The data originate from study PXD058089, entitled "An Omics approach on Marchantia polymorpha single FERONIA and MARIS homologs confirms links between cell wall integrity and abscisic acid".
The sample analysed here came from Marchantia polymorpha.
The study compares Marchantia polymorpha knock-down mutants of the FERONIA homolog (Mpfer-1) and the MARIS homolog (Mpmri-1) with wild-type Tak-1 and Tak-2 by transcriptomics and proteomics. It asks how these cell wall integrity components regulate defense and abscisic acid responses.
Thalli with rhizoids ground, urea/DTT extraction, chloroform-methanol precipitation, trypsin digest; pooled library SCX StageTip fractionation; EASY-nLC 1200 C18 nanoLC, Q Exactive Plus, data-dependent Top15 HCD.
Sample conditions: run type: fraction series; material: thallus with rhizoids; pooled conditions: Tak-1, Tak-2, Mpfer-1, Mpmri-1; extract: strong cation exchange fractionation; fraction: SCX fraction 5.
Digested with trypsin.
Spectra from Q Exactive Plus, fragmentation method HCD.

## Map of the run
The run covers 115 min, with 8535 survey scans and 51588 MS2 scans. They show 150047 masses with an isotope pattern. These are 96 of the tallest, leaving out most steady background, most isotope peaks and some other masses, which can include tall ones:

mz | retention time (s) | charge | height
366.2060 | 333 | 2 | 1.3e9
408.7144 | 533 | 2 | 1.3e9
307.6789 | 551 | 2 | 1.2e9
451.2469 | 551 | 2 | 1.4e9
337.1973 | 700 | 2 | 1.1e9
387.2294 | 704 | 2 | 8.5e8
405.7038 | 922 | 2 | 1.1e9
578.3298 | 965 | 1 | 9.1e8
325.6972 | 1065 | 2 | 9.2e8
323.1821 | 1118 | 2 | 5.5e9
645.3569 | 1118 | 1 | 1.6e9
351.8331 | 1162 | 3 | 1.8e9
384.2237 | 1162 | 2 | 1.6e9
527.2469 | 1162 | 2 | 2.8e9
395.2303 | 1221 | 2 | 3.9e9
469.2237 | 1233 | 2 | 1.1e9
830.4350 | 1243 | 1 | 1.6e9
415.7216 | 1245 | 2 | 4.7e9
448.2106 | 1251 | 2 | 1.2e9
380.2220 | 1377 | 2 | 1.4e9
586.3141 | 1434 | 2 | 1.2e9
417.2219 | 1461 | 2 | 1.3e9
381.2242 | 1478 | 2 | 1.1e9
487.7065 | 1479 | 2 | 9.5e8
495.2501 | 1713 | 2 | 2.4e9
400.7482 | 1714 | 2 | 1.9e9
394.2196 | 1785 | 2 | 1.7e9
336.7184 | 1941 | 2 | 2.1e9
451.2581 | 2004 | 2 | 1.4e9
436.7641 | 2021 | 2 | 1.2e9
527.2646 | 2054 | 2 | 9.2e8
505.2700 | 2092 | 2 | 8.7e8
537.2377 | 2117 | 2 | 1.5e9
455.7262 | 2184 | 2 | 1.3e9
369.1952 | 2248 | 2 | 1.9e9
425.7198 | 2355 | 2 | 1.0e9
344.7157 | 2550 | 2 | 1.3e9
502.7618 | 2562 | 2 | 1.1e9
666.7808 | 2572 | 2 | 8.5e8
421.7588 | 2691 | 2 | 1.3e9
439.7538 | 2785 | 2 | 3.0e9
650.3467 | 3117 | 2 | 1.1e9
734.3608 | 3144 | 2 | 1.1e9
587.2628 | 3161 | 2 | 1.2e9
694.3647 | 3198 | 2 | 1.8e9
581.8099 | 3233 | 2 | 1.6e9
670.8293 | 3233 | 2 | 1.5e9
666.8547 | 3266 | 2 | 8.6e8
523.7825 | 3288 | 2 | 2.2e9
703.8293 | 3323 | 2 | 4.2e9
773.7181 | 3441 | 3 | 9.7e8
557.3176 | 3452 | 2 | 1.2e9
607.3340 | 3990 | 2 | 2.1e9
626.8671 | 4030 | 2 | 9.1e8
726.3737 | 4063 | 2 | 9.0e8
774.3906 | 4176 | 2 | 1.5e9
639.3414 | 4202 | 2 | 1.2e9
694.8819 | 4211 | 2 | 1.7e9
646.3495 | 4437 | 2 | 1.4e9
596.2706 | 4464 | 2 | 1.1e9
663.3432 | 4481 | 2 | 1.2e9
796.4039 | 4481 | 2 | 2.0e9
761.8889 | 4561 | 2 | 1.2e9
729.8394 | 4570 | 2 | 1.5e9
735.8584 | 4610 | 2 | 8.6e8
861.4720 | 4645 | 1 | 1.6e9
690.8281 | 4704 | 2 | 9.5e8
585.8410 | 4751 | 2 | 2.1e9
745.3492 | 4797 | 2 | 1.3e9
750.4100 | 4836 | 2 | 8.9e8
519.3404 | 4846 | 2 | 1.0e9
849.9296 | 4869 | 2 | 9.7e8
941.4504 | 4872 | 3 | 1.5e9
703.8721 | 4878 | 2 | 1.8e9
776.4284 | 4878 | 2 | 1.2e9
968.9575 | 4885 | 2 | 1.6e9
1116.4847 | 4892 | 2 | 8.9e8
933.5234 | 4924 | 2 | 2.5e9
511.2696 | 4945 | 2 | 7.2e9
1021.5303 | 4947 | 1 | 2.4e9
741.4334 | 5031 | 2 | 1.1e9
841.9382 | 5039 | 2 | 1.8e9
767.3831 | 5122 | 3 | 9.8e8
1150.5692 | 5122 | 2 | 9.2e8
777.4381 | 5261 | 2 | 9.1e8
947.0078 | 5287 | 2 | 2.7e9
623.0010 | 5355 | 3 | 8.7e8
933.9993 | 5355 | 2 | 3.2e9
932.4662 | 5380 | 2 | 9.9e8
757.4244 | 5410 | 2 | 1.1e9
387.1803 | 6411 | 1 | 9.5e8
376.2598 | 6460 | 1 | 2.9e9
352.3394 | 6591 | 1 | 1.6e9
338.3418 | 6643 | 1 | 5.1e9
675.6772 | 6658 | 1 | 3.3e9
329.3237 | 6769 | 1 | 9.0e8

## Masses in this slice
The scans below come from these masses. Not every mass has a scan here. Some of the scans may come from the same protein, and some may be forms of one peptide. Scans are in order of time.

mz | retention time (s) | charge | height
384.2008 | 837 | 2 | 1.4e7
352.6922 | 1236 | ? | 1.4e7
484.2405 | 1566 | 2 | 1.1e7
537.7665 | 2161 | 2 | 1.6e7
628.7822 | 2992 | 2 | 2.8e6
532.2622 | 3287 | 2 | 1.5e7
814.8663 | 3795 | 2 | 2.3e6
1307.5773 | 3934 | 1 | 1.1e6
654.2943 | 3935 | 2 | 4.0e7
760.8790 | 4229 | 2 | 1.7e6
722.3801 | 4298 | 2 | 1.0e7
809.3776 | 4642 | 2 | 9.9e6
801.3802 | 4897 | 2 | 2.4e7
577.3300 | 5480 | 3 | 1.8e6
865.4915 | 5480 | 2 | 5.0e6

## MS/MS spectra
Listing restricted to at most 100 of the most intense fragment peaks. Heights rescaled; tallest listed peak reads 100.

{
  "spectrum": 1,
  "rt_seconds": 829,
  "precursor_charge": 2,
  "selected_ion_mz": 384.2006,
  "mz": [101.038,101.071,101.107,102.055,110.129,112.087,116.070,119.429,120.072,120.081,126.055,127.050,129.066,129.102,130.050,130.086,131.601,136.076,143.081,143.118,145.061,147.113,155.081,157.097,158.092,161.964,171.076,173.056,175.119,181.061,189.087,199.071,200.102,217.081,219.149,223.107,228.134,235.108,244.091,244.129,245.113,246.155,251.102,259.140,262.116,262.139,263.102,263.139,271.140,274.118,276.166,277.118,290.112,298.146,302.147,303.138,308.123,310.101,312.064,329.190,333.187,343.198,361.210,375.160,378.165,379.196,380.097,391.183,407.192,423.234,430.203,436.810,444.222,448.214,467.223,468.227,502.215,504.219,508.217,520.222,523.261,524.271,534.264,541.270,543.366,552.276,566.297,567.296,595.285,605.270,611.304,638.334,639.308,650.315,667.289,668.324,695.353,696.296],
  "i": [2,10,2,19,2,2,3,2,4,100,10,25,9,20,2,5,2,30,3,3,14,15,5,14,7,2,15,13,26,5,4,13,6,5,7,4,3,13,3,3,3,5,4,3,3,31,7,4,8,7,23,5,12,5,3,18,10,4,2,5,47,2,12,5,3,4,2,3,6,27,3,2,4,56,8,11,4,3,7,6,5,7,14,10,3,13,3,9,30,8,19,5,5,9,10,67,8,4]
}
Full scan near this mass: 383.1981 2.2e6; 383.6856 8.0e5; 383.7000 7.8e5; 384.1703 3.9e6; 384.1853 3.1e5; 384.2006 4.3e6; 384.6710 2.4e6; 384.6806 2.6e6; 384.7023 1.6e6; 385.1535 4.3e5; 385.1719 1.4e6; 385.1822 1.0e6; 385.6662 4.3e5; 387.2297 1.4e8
Fragment assignments:
| m/z | ion |
|---|---|
| 147.113 | y1 |
| 262.139 | y2 |
| 361.210 | y3 |
| 524.271 | y4 |
| 611.304 | y5 |
| 668.324 | y6 |
| 157.097 | b2 |
| 244.129 | b3 |
| 407.192 | b4 |
| 130.086 | y1-NH3 |
| 245.113 | y2-NH3 |
| 343.198 | y3-H2O |
| 650.315 | y6-H2O |
| 129.102 | a2 |
| 379.196 | a4 |
| 290.112 | internal GSY-H2O |
| 308.123 | internal GSY |
| 378.165 | internal YVD |
| 101.107 | imm K |
| 136.076 | imm Y |
Leading candidate: VGSYVDK
Reliability: confident, 99%
Lower-ranked matches: n/a
From: Zeta-carotene desaturase (Mp_5g14090, A0AAF6BI68)

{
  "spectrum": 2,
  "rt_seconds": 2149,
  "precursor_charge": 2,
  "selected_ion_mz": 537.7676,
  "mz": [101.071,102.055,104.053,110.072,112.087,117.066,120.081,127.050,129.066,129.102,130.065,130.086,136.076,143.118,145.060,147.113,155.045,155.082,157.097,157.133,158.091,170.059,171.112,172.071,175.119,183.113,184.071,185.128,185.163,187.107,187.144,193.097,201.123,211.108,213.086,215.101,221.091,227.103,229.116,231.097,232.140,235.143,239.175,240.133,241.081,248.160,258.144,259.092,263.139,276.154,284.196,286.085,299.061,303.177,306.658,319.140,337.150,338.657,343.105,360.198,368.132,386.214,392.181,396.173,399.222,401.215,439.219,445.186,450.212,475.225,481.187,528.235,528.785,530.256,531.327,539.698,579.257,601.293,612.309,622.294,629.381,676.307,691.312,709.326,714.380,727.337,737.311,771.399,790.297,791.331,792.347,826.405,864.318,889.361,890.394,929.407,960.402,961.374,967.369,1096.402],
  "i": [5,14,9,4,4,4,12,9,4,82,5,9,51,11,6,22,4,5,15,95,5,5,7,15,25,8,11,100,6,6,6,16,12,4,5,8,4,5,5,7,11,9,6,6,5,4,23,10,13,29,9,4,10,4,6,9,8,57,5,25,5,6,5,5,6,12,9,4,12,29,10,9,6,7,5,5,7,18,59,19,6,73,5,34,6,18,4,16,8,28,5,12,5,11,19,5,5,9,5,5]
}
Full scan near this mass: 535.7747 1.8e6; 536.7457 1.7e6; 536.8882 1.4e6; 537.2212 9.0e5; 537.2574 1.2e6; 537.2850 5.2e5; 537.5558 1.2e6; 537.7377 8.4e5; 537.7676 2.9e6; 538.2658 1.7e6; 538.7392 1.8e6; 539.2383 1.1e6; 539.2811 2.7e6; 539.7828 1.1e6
Fragment assignments:
| m/z | ion |
|---|---|
| 175.119 | y1 |
| 450.212 | y4 |
| 579.257 | y5 |
| 676.307 | y6 |
| 338.657 | y6²⁺ |
| 791.331 | y7 |
| 396.173 | y7²⁺ |
| 890.394 | y8 |
| 185.128 | b2 |
| 284.196 | b3 |
| 399.222 | b4 |
| 158.091 | y1-NH3 |
| 386.214 | y4-CH4SO |
| 612.309 | y6-CH4SO |
| 306.658 | y6-CH4SO²⁺ |
| 727.337 | y7-CH4SO |
| 826.405 | y8-CH4SO |
| 157.133 | a2 |
| 102.055 | imm E |
| 104.053 | imm M |
| 112.087 | imm R-NH3 |
Leading candidate: ALVDPEGAM[Oxidation]R
Reliability: confident, 99%
Lower-ranked matches: n/a
From: Zeta-carotene desaturase (Mp_5g14090, A0AAF6BI68)

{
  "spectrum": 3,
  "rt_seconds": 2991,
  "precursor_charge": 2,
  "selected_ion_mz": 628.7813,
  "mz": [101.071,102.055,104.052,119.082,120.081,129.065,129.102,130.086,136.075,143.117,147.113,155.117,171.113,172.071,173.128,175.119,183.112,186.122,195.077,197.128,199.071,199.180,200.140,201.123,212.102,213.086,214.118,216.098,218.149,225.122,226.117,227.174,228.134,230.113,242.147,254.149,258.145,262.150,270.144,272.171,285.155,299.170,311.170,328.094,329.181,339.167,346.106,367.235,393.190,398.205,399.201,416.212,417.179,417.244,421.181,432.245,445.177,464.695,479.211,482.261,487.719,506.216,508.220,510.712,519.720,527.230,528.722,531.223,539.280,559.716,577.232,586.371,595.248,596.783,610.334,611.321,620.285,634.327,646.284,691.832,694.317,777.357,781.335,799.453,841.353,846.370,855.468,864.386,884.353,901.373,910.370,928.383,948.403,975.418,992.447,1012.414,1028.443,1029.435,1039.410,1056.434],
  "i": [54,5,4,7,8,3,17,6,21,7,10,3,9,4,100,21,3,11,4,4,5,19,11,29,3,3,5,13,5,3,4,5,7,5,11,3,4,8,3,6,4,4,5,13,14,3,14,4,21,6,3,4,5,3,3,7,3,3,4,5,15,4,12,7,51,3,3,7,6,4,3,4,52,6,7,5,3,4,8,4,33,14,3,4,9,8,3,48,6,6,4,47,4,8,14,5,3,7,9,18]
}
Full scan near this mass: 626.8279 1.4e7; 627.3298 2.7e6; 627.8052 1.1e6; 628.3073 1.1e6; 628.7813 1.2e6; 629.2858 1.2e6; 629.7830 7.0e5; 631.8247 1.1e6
Fragment assignments:
| m/z | ion |
|---|---|
| 175.119 | y1 |
| 262.150 | y2 |
| 393.190 | y3 |
| 508.220 | y4 |
| 595.248 | y5 |
| 694.317 | y6 |
| 841.353 | y7 |
| 421.181 | y7²⁺ |
| 928.383 | y8 |
| 464.695 | y8²⁺ |
| 1056.434 | y9 |
| 528.722 | y9²⁺ |
| 201.123 | b2 |
| 329.181 | b3 |
| 416.212 | b4 |
| 577.232 | y5-H2O |
| 777.357 | y7-CH4SO |
| 864.386 | y8-CH4SO |
| 910.370 | y8-H2O |
| 992.447 | y9-CH4SO |
| 1039.410 | y9-NH3 |
| 519.720 | y9-H2O²⁺ |
| 183.112 | b2-H2O |
| 311.170 | b3-H2O |
| 398.205 | b4-H2O |
| 846.370 | b8-H2O |
| 173.128 | a2 |
| 596.783 | p-CH4SO²⁺ |
| 216.098 | internal QS |
| 242.147 | internal LQ |
| 101.071 | imm Q |
| 104.052 | imm M |
Leading candidate: SLQSM[Oxidation]VSDMSR
Reliability: confident, 99%
Lower-ranked matches: n/a
From: Zeta-carotene desaturase (Mp_5g14090, A0AAF6BI68)

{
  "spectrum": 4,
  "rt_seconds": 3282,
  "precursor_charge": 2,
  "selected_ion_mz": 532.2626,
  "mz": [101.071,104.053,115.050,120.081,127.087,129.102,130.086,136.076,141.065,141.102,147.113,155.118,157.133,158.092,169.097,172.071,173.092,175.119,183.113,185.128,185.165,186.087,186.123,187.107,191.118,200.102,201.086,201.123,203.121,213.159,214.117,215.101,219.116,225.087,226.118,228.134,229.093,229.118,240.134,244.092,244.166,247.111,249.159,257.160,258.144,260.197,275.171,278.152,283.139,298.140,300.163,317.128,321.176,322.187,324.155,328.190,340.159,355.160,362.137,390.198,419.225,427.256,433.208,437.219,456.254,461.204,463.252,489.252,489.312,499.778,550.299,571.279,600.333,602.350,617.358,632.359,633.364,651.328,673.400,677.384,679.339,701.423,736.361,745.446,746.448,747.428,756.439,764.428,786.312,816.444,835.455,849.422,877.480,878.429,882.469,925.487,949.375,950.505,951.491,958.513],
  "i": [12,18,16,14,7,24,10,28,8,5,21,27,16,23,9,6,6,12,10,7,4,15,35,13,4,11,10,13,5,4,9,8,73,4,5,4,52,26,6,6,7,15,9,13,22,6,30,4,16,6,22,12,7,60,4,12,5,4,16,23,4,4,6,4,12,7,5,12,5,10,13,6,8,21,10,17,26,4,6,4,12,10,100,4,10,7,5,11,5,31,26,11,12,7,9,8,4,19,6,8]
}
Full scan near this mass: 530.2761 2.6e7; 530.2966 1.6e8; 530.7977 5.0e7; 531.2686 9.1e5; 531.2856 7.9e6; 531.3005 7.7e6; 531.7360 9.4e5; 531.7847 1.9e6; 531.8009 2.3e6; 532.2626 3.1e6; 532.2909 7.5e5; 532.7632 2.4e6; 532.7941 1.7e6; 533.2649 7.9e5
Fragment assignments:
| m/z | ion |
|---|---|
| 175.119 | y1 |
| 322.187 | y2 |
| 550.299 | y4 |
| 679.339 | y5 |
| 736.361 | y6 |
| 115.050 | b2 |
| 229.093 | b3 |
| 158.092 | y1-NH3 |
| 120.081 | imm F |
Leading candidate: GGNVGELDFR
Reliability: confident, 99%
Lower-ranked matches: n/a
From: Zeta-carotene desaturase (Mp_5g14090, A0AAF6BI68)
Looks chimeric with: M[Oxidation]VDVLVDQK, 2+, precursor 531.78. Ions: y1 147.113, b2 247.111, y2 275.171, b3 362.137, y3 390.198, b4 461.204, y5 602.350, y6 701.423, y7 816.444

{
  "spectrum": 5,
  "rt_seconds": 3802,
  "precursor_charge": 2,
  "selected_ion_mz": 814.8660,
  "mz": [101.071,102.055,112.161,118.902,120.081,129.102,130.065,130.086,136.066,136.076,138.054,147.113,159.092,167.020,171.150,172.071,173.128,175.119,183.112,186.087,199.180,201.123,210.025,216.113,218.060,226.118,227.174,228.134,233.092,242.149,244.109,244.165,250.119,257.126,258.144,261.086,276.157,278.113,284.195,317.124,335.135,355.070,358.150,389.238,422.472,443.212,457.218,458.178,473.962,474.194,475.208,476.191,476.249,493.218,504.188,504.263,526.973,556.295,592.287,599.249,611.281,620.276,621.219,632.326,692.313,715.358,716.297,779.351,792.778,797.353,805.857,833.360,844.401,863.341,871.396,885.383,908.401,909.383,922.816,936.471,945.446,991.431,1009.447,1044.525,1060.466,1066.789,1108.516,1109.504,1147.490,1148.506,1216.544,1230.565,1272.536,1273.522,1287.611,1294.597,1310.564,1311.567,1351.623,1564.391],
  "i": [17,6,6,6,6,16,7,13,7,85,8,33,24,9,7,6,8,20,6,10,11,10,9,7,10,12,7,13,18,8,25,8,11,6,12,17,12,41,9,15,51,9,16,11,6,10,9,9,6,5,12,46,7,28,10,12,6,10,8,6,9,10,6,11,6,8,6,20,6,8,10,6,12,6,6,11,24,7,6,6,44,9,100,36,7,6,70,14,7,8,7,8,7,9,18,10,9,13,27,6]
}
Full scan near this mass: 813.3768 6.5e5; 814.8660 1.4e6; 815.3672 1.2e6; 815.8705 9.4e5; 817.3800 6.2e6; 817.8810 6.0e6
Fragment assignments:
| m/z | ion |
|---|---|
| 147.113 | y1 |
| 276.157 | y2 |
| 389.238 | y3 |
| 504.263 | y4 |
| 632.326 | y5 |
| 779.351 | y6 |
| 908.401 | y7 |
| 1009.447 | y8 |
| 1108.516 | y9 |
| 1294.597 | y10 |
| 1351.623 | y11 |
| 278.113 | b2 |
| 335.135 | b3 |
| 620.276 | b5 |
| 129.102 | y1-H2O |
| 130.086 | y1-NH3 |
| 258.144 | y2-H2O |
| 715.358 | y6-CH4SO |
| 844.401 | y7-CH4SO |
| 945.446 | y8-CH4SO |
| 991.431 | y8-H2O |
| 1044.525 | y9-CH4SO |
| 1287.611 | y11-CH4SO |
| 261.086 | b2-NH3 |
| 317.124 | b3-H2O |
| 504.188 | b4-NH3 |
| 250.119 | a2 |
| 592.287 | a5 |
| 805.857 | p-H2O²⁺ |
| 172.071 | internal NG |
| 173.128 | internal VT-CO |
| 183.112 | internal VT-H2O |
| 201.123 | internal VT |
| 216.113 | internal GW-CO |
| 244.109 | internal GW |
| 358.150 | internal NGW |
| 457.218 | internal NGWV |
| 101.071 | imm Q |
| 102.055 | imm E |
| 136.076 | imm Y |
| 159.092 | imm W |
Leading candidate: YNGWVTEM[Oxidation]QDIEK
Reliability: confident, 99%
Lower-ranked matches: n/a
From: Zeta-carotene desaturase (Mp_5g14090, A0AAF6BI68)

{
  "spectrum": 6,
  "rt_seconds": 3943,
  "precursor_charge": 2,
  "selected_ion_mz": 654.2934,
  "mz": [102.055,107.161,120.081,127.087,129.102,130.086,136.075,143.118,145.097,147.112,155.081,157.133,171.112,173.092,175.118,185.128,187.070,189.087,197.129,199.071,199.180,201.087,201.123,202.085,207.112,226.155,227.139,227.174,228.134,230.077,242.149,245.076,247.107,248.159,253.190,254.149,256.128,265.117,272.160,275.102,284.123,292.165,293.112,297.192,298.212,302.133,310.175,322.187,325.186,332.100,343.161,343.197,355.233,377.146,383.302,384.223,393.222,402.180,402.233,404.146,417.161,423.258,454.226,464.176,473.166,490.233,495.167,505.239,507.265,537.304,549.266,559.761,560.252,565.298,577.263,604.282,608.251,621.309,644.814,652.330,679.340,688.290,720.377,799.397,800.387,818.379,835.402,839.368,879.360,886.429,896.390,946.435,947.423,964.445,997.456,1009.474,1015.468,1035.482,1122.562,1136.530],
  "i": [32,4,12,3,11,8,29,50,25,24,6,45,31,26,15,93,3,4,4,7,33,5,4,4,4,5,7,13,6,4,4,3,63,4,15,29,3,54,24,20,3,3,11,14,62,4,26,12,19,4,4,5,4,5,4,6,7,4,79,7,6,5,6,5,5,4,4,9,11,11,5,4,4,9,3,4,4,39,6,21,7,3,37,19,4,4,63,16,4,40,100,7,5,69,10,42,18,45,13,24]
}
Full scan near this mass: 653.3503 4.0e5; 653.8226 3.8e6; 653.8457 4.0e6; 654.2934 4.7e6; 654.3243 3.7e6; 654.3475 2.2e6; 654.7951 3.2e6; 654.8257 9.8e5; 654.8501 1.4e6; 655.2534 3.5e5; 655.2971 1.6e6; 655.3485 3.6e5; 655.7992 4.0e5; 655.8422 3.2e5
Fragment assignments:
| m/z | ion |
|---|---|
| 147.112 | y1 |
| 310.175 | y2 |
| 423.258 | y3 |
| 537.304 | y4 |
| 652.330 | y5 |
| 799.397 | y6 |
| 886.429 | y7 |
| 1015.468 | y8 |
| 293.112 | b2 |
| 129.102 | y1-H2O |
| 130.086 | y1-NH3 |
| 292.165 | y2-H2O |
| 997.456 | y8-H2O |
| 275.102 | b2-H2O |
| 404.146 | b3-H2O |
| 102.055 | a1 |
| 265.117 | a2 |
| 343.161 | internal DNI |
| 377.146 | internal FDN |
| 464.176 | internal SFDN |
| 120.081 | imm F |
| 136.075 | imm Y |
Leading candidate: EYESFDNIYK
Reliability: confident, 99%
Lower-ranked matches: n/a
From: Zeta-carotene desaturase (Mp_5g14090, A0AAF6BI68)
Looks chimeric with: GLTAEDVNNAFR, 2+, precursor 653.82. Ions: b2 171.112, y1 175.118, b3 272.160, y2 322.187, b4 343.197, y3 393.222, y4 507.265, y5 621.309, y6 720.377, y7 835.402, y8 964.445, y9 1035.482, y10 1136.530

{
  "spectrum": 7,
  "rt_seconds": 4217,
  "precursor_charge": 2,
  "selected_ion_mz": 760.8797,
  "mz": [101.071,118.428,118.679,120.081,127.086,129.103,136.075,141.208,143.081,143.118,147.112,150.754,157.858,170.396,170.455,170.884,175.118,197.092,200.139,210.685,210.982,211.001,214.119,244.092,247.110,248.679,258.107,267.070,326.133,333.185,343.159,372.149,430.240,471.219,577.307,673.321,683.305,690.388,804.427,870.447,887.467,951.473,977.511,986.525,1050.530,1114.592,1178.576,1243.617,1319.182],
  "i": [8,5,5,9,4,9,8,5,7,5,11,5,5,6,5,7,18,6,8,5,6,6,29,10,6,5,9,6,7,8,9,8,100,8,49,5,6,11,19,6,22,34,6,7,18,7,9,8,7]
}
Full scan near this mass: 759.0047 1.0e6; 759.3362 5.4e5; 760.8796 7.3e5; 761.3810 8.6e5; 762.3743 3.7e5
Fragment assignments:
| m/z | ion |
|---|---|
| 175.118 | y1 |
| 333.185 | y3 |
| 430.240 | y4 |
| 577.307 | y5 |
| 690.388 | y6 |
| 804.427 | y7 |
| 951.473 | y8 |
| 1050.530 | y9 |
| 1178.576 | y10 |
| 214.119 | b2 |
| 343.159 | b3 |
| 471.219 | b4 |
| 887.467 | y8-CH4SO |
| 1114.592 | y10-CH4SO |
| 197.092 | b2-NH3 |
| 326.133 | b3-NH3 |
| 244.092 | internal NE |
| 247.110 | internal VM[Oxidation] |
| 258.107 | internal EQ |
| 372.149 | internal NEQ |
| 101.071 | imm Q |
| 120.081 | imm F |
Leading candidate: VNEQVM[Oxidation]NLFPSAR
Reliability: confident, 99%
Lower-ranked matches: n/a
From: Zeta-carotene desaturase (Mp_5g14090, A0AAF6BI68)

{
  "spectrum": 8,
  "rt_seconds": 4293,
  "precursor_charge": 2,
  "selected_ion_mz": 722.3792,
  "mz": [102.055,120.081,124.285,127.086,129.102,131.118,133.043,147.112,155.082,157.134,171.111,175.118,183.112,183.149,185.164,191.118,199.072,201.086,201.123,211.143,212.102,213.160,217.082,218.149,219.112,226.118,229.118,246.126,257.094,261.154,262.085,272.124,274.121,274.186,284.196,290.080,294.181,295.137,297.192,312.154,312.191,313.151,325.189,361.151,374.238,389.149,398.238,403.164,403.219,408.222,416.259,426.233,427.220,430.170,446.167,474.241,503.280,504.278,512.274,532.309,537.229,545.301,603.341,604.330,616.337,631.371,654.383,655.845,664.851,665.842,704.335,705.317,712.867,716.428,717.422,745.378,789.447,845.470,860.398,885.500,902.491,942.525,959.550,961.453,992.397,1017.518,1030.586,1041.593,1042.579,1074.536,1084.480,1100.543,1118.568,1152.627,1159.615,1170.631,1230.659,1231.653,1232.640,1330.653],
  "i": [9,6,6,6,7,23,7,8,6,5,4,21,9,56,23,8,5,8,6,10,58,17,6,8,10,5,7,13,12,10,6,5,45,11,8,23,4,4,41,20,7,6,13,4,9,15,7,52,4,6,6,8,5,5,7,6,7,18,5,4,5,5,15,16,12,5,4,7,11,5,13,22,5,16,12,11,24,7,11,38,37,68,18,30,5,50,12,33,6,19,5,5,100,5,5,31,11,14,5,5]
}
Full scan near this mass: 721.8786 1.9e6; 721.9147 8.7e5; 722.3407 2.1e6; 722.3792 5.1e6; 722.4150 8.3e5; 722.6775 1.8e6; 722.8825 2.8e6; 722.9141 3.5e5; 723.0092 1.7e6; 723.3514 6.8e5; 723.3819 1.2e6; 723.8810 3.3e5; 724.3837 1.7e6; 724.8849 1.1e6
Fragment assignments:
| m/z | ion |
|---|---|
| 147.112 | y1 |
| 261.154 | y2 |
| 374.238 | y3 |
| 503.280 | y4 |
| 604.330 | y5 |
| 717.422 | y6 |
| 885.500 | y8 |
| 942.525 | y9 |
| 1041.593 | y10 |
| 1170.631 | y11 |
| 1330.653 | y12 |
| 665.842 | y12²⁺ |
| 274.121 | b2 |
| 403.164 | b3 |
| 129.102 | y1-H2O |
| 1152.627 | y11-H2O |
| 246.126 | a2 |
| 226.118 | internal GPA |
| 325.189 | internal VGPA |
| 389.149 | internal C[Carbamidomethyl]EV |
| 446.167 | internal C[Carbamidomethyl]EVG |
| 102.055 | imm E |
| 133.043 | imm C(cam) |
Leading candidate: IC[Carbamidomethyl]EVGPALTELNK
Reliability: confident, 99%
Lower-ranked matches: n/a
From: Zeta-carotene desaturase (Mp_5g14090, A0AAF6BI68)
Looks chimeric with: LVAEAGIGTVASGVAK, 2+, precursor 721.91. Ions: b2 213.160, y2 218.149, b3 284.196, y6 532.309, y7 631.371, b7 654.383, y9 789.447, y11 959.550, y12 1030.586, y14 1230.659

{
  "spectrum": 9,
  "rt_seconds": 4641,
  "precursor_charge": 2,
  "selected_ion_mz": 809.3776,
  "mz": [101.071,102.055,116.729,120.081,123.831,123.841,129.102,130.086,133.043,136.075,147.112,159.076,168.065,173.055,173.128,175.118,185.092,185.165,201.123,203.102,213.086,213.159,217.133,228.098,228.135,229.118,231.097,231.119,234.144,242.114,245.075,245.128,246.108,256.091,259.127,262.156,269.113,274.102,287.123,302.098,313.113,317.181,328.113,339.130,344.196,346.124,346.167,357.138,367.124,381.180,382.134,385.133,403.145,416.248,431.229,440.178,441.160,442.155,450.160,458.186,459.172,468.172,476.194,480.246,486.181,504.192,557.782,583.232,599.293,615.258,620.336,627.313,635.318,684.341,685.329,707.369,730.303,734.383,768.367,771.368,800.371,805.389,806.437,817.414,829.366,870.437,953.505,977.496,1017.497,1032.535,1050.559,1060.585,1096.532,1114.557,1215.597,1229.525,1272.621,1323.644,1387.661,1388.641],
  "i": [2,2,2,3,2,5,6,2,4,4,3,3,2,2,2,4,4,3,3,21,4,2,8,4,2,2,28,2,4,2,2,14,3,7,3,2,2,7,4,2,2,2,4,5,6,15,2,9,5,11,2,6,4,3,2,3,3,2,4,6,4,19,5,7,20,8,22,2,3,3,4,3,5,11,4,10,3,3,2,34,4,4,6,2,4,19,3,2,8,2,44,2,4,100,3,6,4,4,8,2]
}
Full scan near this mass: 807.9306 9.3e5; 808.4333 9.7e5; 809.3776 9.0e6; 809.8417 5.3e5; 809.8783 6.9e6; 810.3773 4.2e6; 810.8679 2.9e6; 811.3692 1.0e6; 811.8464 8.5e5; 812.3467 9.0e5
Fragment assignments:
| m/z | ion |
|---|---|
| 147.112 | y1 |
| 234.144 | y2 |
| 381.180 | y3 |
| 480.246 | y4 |
| 627.313 | y5 |
| 684.341 | y6 |
| 771.368 | y7 |
| 870.437 | y8 |
| 1017.497 | y9 |
| 1114.557 | y10 |
| 557.782 | y10²⁺ |
| 1215.597 | y11 |
| 1272.621 | y12 |
| 1387.661 | y13 |
| 231.097 | b2 |
| 346.124 | b3 |
| 403.145 | b4 |
| 504.192 | b5 |
| 129.102 | y1-H2O |
| 130.086 | y1-NH3 |
| 317.181 | y3-CH4SO |
| 416.248 | y4-CH4SO |
| 620.336 | y6-CH4SO |
| 707.369 | y7-CH4SO |
| 806.437 | y8-CH4SO |
| 953.505 | y9-CH4SO |
| 1050.559 | y10-CH4SO |
| 685.329 | y13-H2O²⁺ |
| 213.086 | b2-H2O |
| 328.113 | b3-H2O |
| 385.133 | b4-H2O |
| 486.181 | b5-H2O |
| 583.232 | b6-H2O |
| 730.303 | b7-H2O |
| 829.366 | b8-H2O |
| 203.102 | a2 |
| 800.371 | p-H2O²⁺ |
| 159.076 | internal GT |
| 173.055 | internal DG |
| 217.133 | internal PF-CO |
| 245.075 | internal ED |
| 245.128 | internal PF |
| 256.091 | internal DGT-H2O |
| 274.102 | internal DGT |
| 302.098 | internal EDG |
| 344.196 | internal PFV |
| 431.229 | internal PFVS |
| 635.318 | internal PFVSGF |
| 102.055 | imm E |
| 120.081 | imm F |
Leading candidate: TEDGTPFVSGFVM[Oxidation]SK
Reliability: confident, 99%
Lower-ranked matches: n/a
From: Zeta-carotene desaturase (Mp_5g14090, A0AAF6BI68)

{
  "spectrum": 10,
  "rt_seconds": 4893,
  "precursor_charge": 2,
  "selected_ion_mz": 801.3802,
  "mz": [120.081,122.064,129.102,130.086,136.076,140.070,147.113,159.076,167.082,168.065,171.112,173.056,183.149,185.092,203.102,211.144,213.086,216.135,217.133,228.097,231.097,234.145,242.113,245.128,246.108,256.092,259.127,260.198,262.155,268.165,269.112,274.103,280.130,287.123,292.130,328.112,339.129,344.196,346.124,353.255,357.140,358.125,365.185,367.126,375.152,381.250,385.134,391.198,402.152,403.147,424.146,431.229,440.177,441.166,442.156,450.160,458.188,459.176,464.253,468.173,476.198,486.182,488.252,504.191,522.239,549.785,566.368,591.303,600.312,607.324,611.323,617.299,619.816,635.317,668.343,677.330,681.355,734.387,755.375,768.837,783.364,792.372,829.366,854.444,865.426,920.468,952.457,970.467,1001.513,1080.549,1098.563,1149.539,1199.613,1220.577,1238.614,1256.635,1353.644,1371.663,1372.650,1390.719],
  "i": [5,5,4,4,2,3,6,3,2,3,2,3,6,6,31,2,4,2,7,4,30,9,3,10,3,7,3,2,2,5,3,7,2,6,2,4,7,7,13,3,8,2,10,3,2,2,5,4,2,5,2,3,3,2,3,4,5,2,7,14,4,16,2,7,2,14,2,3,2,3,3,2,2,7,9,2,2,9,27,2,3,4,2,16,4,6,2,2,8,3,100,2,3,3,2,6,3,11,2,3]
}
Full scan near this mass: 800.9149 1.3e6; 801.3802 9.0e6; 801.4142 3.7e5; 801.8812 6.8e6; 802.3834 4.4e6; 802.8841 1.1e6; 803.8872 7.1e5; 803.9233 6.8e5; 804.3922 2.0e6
Relative to scan 9, the neutral mass is about 15.99 Da lighter. The peaks in common include scan 9's b2, b3, b4, b5, y1 and y2. Shifted by that mass: that scan's y3 to 365.185, y4 to 464.253, y5 to 611.323, y6 to 668.343, y7 to 755.375.
Fragment assignments:
| m/z | ion |
|---|---|
| 147.113 | y1 |
| 234.145 | y2 |
| 365.185 | y3 |
| 464.253 | y4 |
| 611.323 | y5 |
| 668.343 | y6 |
| 755.375 | y7 |
| 854.444 | y8 |
| 1001.513 | y9 |
| 1098.563 | y10 |
| 549.785 | y10²⁺ |
| 1199.613 | y11 |
| 600.312 | y11²⁺ |
| 1256.635 | y12 |
| 1371.663 | y13 |
| 231.097 | b2 |
| 346.124 | b3 |
| 403.147 | b4 |
| 504.191 | b5 |
| 129.102 | y1-H2O |
| 130.086 | y1-NH3 |
| 216.135 | y2-H2O |
| 1080.549 | y10-H2O |
| 591.303 | y11-H2O²⁺ |
| 1238.614 | y12-H2O |
| 619.816 | y12-H2O²⁺ |
| 1353.644 | y13-H2O |
| 677.330 | y13-H2O²⁺ |
| 213.086 | b2-H2O |
| 328.112 | b3-H2O |
| 385.134 | b4-H2O |
| 486.182 | b5-H2O |
| 829.366 | b8-H2O |
| 203.102 | a2 |
| 375.152 | a4 |
| 476.198 | a5 |
| 792.372 | p-H2O²⁺ |
| 159.076 | internal GT |
| 173.056 | internal DG |
| 217.133 | internal PF-CO |
| 245.128 | internal PF |
| 256.092 | internal DGT-H2O |
| 274.103 | internal DGT |
| 292.130 | internal SGF |
| 344.196 | internal PFV |
| 391.198 | internal FVSG |
| 431.229 | internal PFVS |
| 488.252 | internal PFVSG |
| 635.317 | internal PFVSGF |
| 120.081 | imm F |
Leading candidate: TEDGTPFVSGFVMSK
Reliability: confident, 99%
Lower-ranked matches: n/a
From: Zeta-carotene desaturase (Mp_5g14090, A0AAF6BI68)

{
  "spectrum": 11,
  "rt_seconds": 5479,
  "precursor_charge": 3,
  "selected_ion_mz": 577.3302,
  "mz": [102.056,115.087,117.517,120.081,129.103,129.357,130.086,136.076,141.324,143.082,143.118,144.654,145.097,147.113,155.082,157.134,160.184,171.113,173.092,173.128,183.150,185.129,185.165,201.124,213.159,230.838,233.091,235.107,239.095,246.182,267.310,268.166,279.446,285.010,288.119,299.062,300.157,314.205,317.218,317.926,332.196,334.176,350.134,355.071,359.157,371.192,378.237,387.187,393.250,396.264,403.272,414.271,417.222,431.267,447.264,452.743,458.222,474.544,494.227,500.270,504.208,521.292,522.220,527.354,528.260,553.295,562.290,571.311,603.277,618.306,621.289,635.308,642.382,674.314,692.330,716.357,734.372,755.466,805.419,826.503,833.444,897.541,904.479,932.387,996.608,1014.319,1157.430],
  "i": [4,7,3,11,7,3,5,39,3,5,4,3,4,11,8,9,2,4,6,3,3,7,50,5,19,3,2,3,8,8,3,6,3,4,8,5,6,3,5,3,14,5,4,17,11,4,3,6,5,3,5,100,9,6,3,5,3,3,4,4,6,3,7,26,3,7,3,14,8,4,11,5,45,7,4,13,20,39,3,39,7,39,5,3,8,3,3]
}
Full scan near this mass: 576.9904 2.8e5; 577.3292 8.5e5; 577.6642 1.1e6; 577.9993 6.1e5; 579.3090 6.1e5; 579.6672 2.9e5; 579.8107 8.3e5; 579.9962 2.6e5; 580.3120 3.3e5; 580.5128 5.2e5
Fragment assignments:
| m/z | ion |
|---|---|
| 147.113 | y1 |
| 317.218 | y3 |
| 414.271 | y4 |
| 527.354 | y5 |
| 642.382 | y6 |
| 755.466 | y7 |
| 378.237 | y7²⁺ |
| 826.503 | y8 |
| 897.541 | y9 |
| 996.608 | y10 |
| 213.159 | b2 |
| 314.205 | b3 |
| 500.270 | b5 |
| 571.311 | b6 |
| 734.372 | b7 |
| 833.444 | b8 |
| 904.479 | b9 |
| 129.103 | y1-H2O |
| 130.086 | y1-NH3 |
| 553.295 | b6-H2O |
| 716.357 | b7-H2O |
| 185.165 | a2 |
| 115.087 | internal AA-CO |
| 143.082 | internal AA |
| 143.118 | internal VA-CO |
| 145.097 | internal TA-CO |
| 155.082 | internal PG |
| 157.134 | internal AL-CO |
| 171.113 | internal VA |
| 173.092 | internal TA |
| 173.128 | internal VT-CO |
| 185.129 | internal AL |
| 201.124 | internal VT |
| 235.107 | internal AY |
| 268.166 | internal IPG |
| 288.119 | internal TAD |
| 300.157 | internal ALD |
| 334.176 | internal AYV |
| 350.134 | internal DAY |
| 359.157 | internal TADA |
| 371.192 | internal AALD |
| 387.187 | internal VTAD |
| 136.076 | imm Y |
Leading candidate: IVTADAYVAALDIPGIK
Reliability: confident, 99%
Lower-ranked matches: n/a
From: Zeta-carotene desaturase (Mp_5g14090, A0AAF6BI68)

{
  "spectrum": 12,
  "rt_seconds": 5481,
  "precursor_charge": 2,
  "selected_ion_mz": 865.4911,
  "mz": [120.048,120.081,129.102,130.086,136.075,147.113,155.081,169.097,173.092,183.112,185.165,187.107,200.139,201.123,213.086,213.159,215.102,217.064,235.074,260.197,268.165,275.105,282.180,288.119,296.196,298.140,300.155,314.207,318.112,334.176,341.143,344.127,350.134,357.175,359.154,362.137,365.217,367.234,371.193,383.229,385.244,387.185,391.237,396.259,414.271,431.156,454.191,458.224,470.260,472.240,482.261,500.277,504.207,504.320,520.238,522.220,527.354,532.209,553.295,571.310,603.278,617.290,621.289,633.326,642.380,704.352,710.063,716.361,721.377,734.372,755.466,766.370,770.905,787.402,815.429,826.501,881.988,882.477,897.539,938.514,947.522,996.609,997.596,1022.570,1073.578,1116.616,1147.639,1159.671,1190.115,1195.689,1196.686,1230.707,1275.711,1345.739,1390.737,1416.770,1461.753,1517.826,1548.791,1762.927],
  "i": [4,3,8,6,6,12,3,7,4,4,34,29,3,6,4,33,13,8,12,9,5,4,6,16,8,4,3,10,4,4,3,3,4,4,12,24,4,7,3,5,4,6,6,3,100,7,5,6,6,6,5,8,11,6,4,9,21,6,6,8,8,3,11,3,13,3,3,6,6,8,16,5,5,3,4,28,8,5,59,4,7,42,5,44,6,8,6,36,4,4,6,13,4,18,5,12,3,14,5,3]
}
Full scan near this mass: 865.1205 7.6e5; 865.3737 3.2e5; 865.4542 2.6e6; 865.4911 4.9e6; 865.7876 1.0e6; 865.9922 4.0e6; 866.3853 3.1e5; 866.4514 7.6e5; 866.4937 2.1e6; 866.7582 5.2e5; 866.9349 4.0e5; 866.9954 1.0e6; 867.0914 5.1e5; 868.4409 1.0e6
Same neutral mass as scan 11, at another charge and at about the same time. The peaks in common include scan 11's y1, y4, y5, y6, y7, y8, y9 and y10.
Fragment assignments:
| m/z | ion |
|---|---|
| 147.113 | y1 |
| 260.197 | y2 |
| 414.271 | y4 |
| 527.354 | y5 |
| 642.380 | y6 |
| 755.466 | y7 |
| 826.501 | y8 |
| 897.539 | y9 |
| 996.609 | y10 |
| 1159.671 | y11 |
| 1230.707 | y12 |
| 1345.739 | y13 |
| 1416.770 | y14 |
| 1517.826 | y15 |
| 213.159 | b2 |
| 314.207 | b3 |
| 385.244 | b4 |
| 571.310 | b6 |
| 734.372 | b7 |
| 129.102 | y1-H2O |
| 130.086 | y1-NH3 |
| 396.259 | y4-H2O |
| 296.196 | b3-H2O |
| 367.234 | b4-H2O |
| 482.261 | b5-H2O |
| 553.295 | b6-H2O |
| 716.361 | b7-H2O |
| 815.429 | b8-H2O |
| 185.165 | a2 |
| 155.081 | internal PG |
| 173.092 | internal TA |
| 183.112 | internal VT-H2O |
| 201.123 | internal VT |
| 268.165 | internal IPG |
| 288.119 | internal TAD |
| 300.155 | internal ALD |
| 334.176 | internal AYV |
| 350.134 | internal DAY |
| 359.154 | internal TADA |
| 371.193 | internal AALD |
| 387.185 | internal VTAD |
| 136.075 | imm Y |
Leading candidate: IVTADAYVAALDIPGIK
Reliability: confident, 99%
Lower-ranked matches: n/a
From: Zeta-carotene desaturase (Mp_5g14090, A0AAF6BI68)

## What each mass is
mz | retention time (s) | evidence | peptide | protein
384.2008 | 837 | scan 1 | VGSYVDK | Zeta-carotene desaturase (A0AAF6BI68)
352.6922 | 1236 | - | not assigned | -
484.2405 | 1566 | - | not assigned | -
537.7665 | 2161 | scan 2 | ALVDPEGAM[Oxidation]R | Zeta-carotene desaturase (A0AAF6BI68)
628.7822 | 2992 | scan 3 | SLQSM[Oxidation]VSDMSR | Zeta-carotene desaturase (A0AAF6BI68)
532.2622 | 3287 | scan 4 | GGNVGELDFR | Zeta-carotene desaturase (A0AAF6BI68)
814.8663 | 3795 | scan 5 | YNGWVTEM[Oxidation]QDIEK | Zeta-carotene desaturase (A0AAF6BI68)
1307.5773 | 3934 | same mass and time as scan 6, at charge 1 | EYESFDNIYK | Zeta-carotene desaturase (A0AAF6BI68)
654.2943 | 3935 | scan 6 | EYESFDNIYK | Zeta-carotene desaturase (A0AAF6BI68)
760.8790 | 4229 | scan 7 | VNEQVM[Oxidation]NLFPSAR | Zeta-carotene desaturase (A0AAF6BI68)
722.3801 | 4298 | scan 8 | IC[Carbamidomethyl]EVGPALTELNK | Zeta-carotene desaturase (A0AAF6BI68)
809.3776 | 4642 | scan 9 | TEDGTPFVSGFVM[Oxidation]SK | Zeta-carotene desaturase (A0AAF6BI68)
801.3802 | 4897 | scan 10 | TEDGTPFVSGFVMSK | Zeta-carotene desaturase (A0AAF6BI68)
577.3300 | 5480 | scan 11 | IVTADAYVAALDIPGIK | Zeta-carotene desaturase (A0AAF6BI68)
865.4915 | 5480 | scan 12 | IVTADAYVAALDIPGIK | Zeta-carotene desaturase (A0AAF6BI68)

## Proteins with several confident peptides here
- Scans 1, 2, 3, 4, 5, 6, 7, 8, 9, 10, 11 and 12: 10 peptides of Zeta-carotene desaturase (Mp_5g14090, A0AAF6BI68). These scans cover residues 66-76, 133-139, 184-193, 232-241, 345-359, 365-381, 390-399, 412-424, 490-502 and 568-580 of its 608 residues.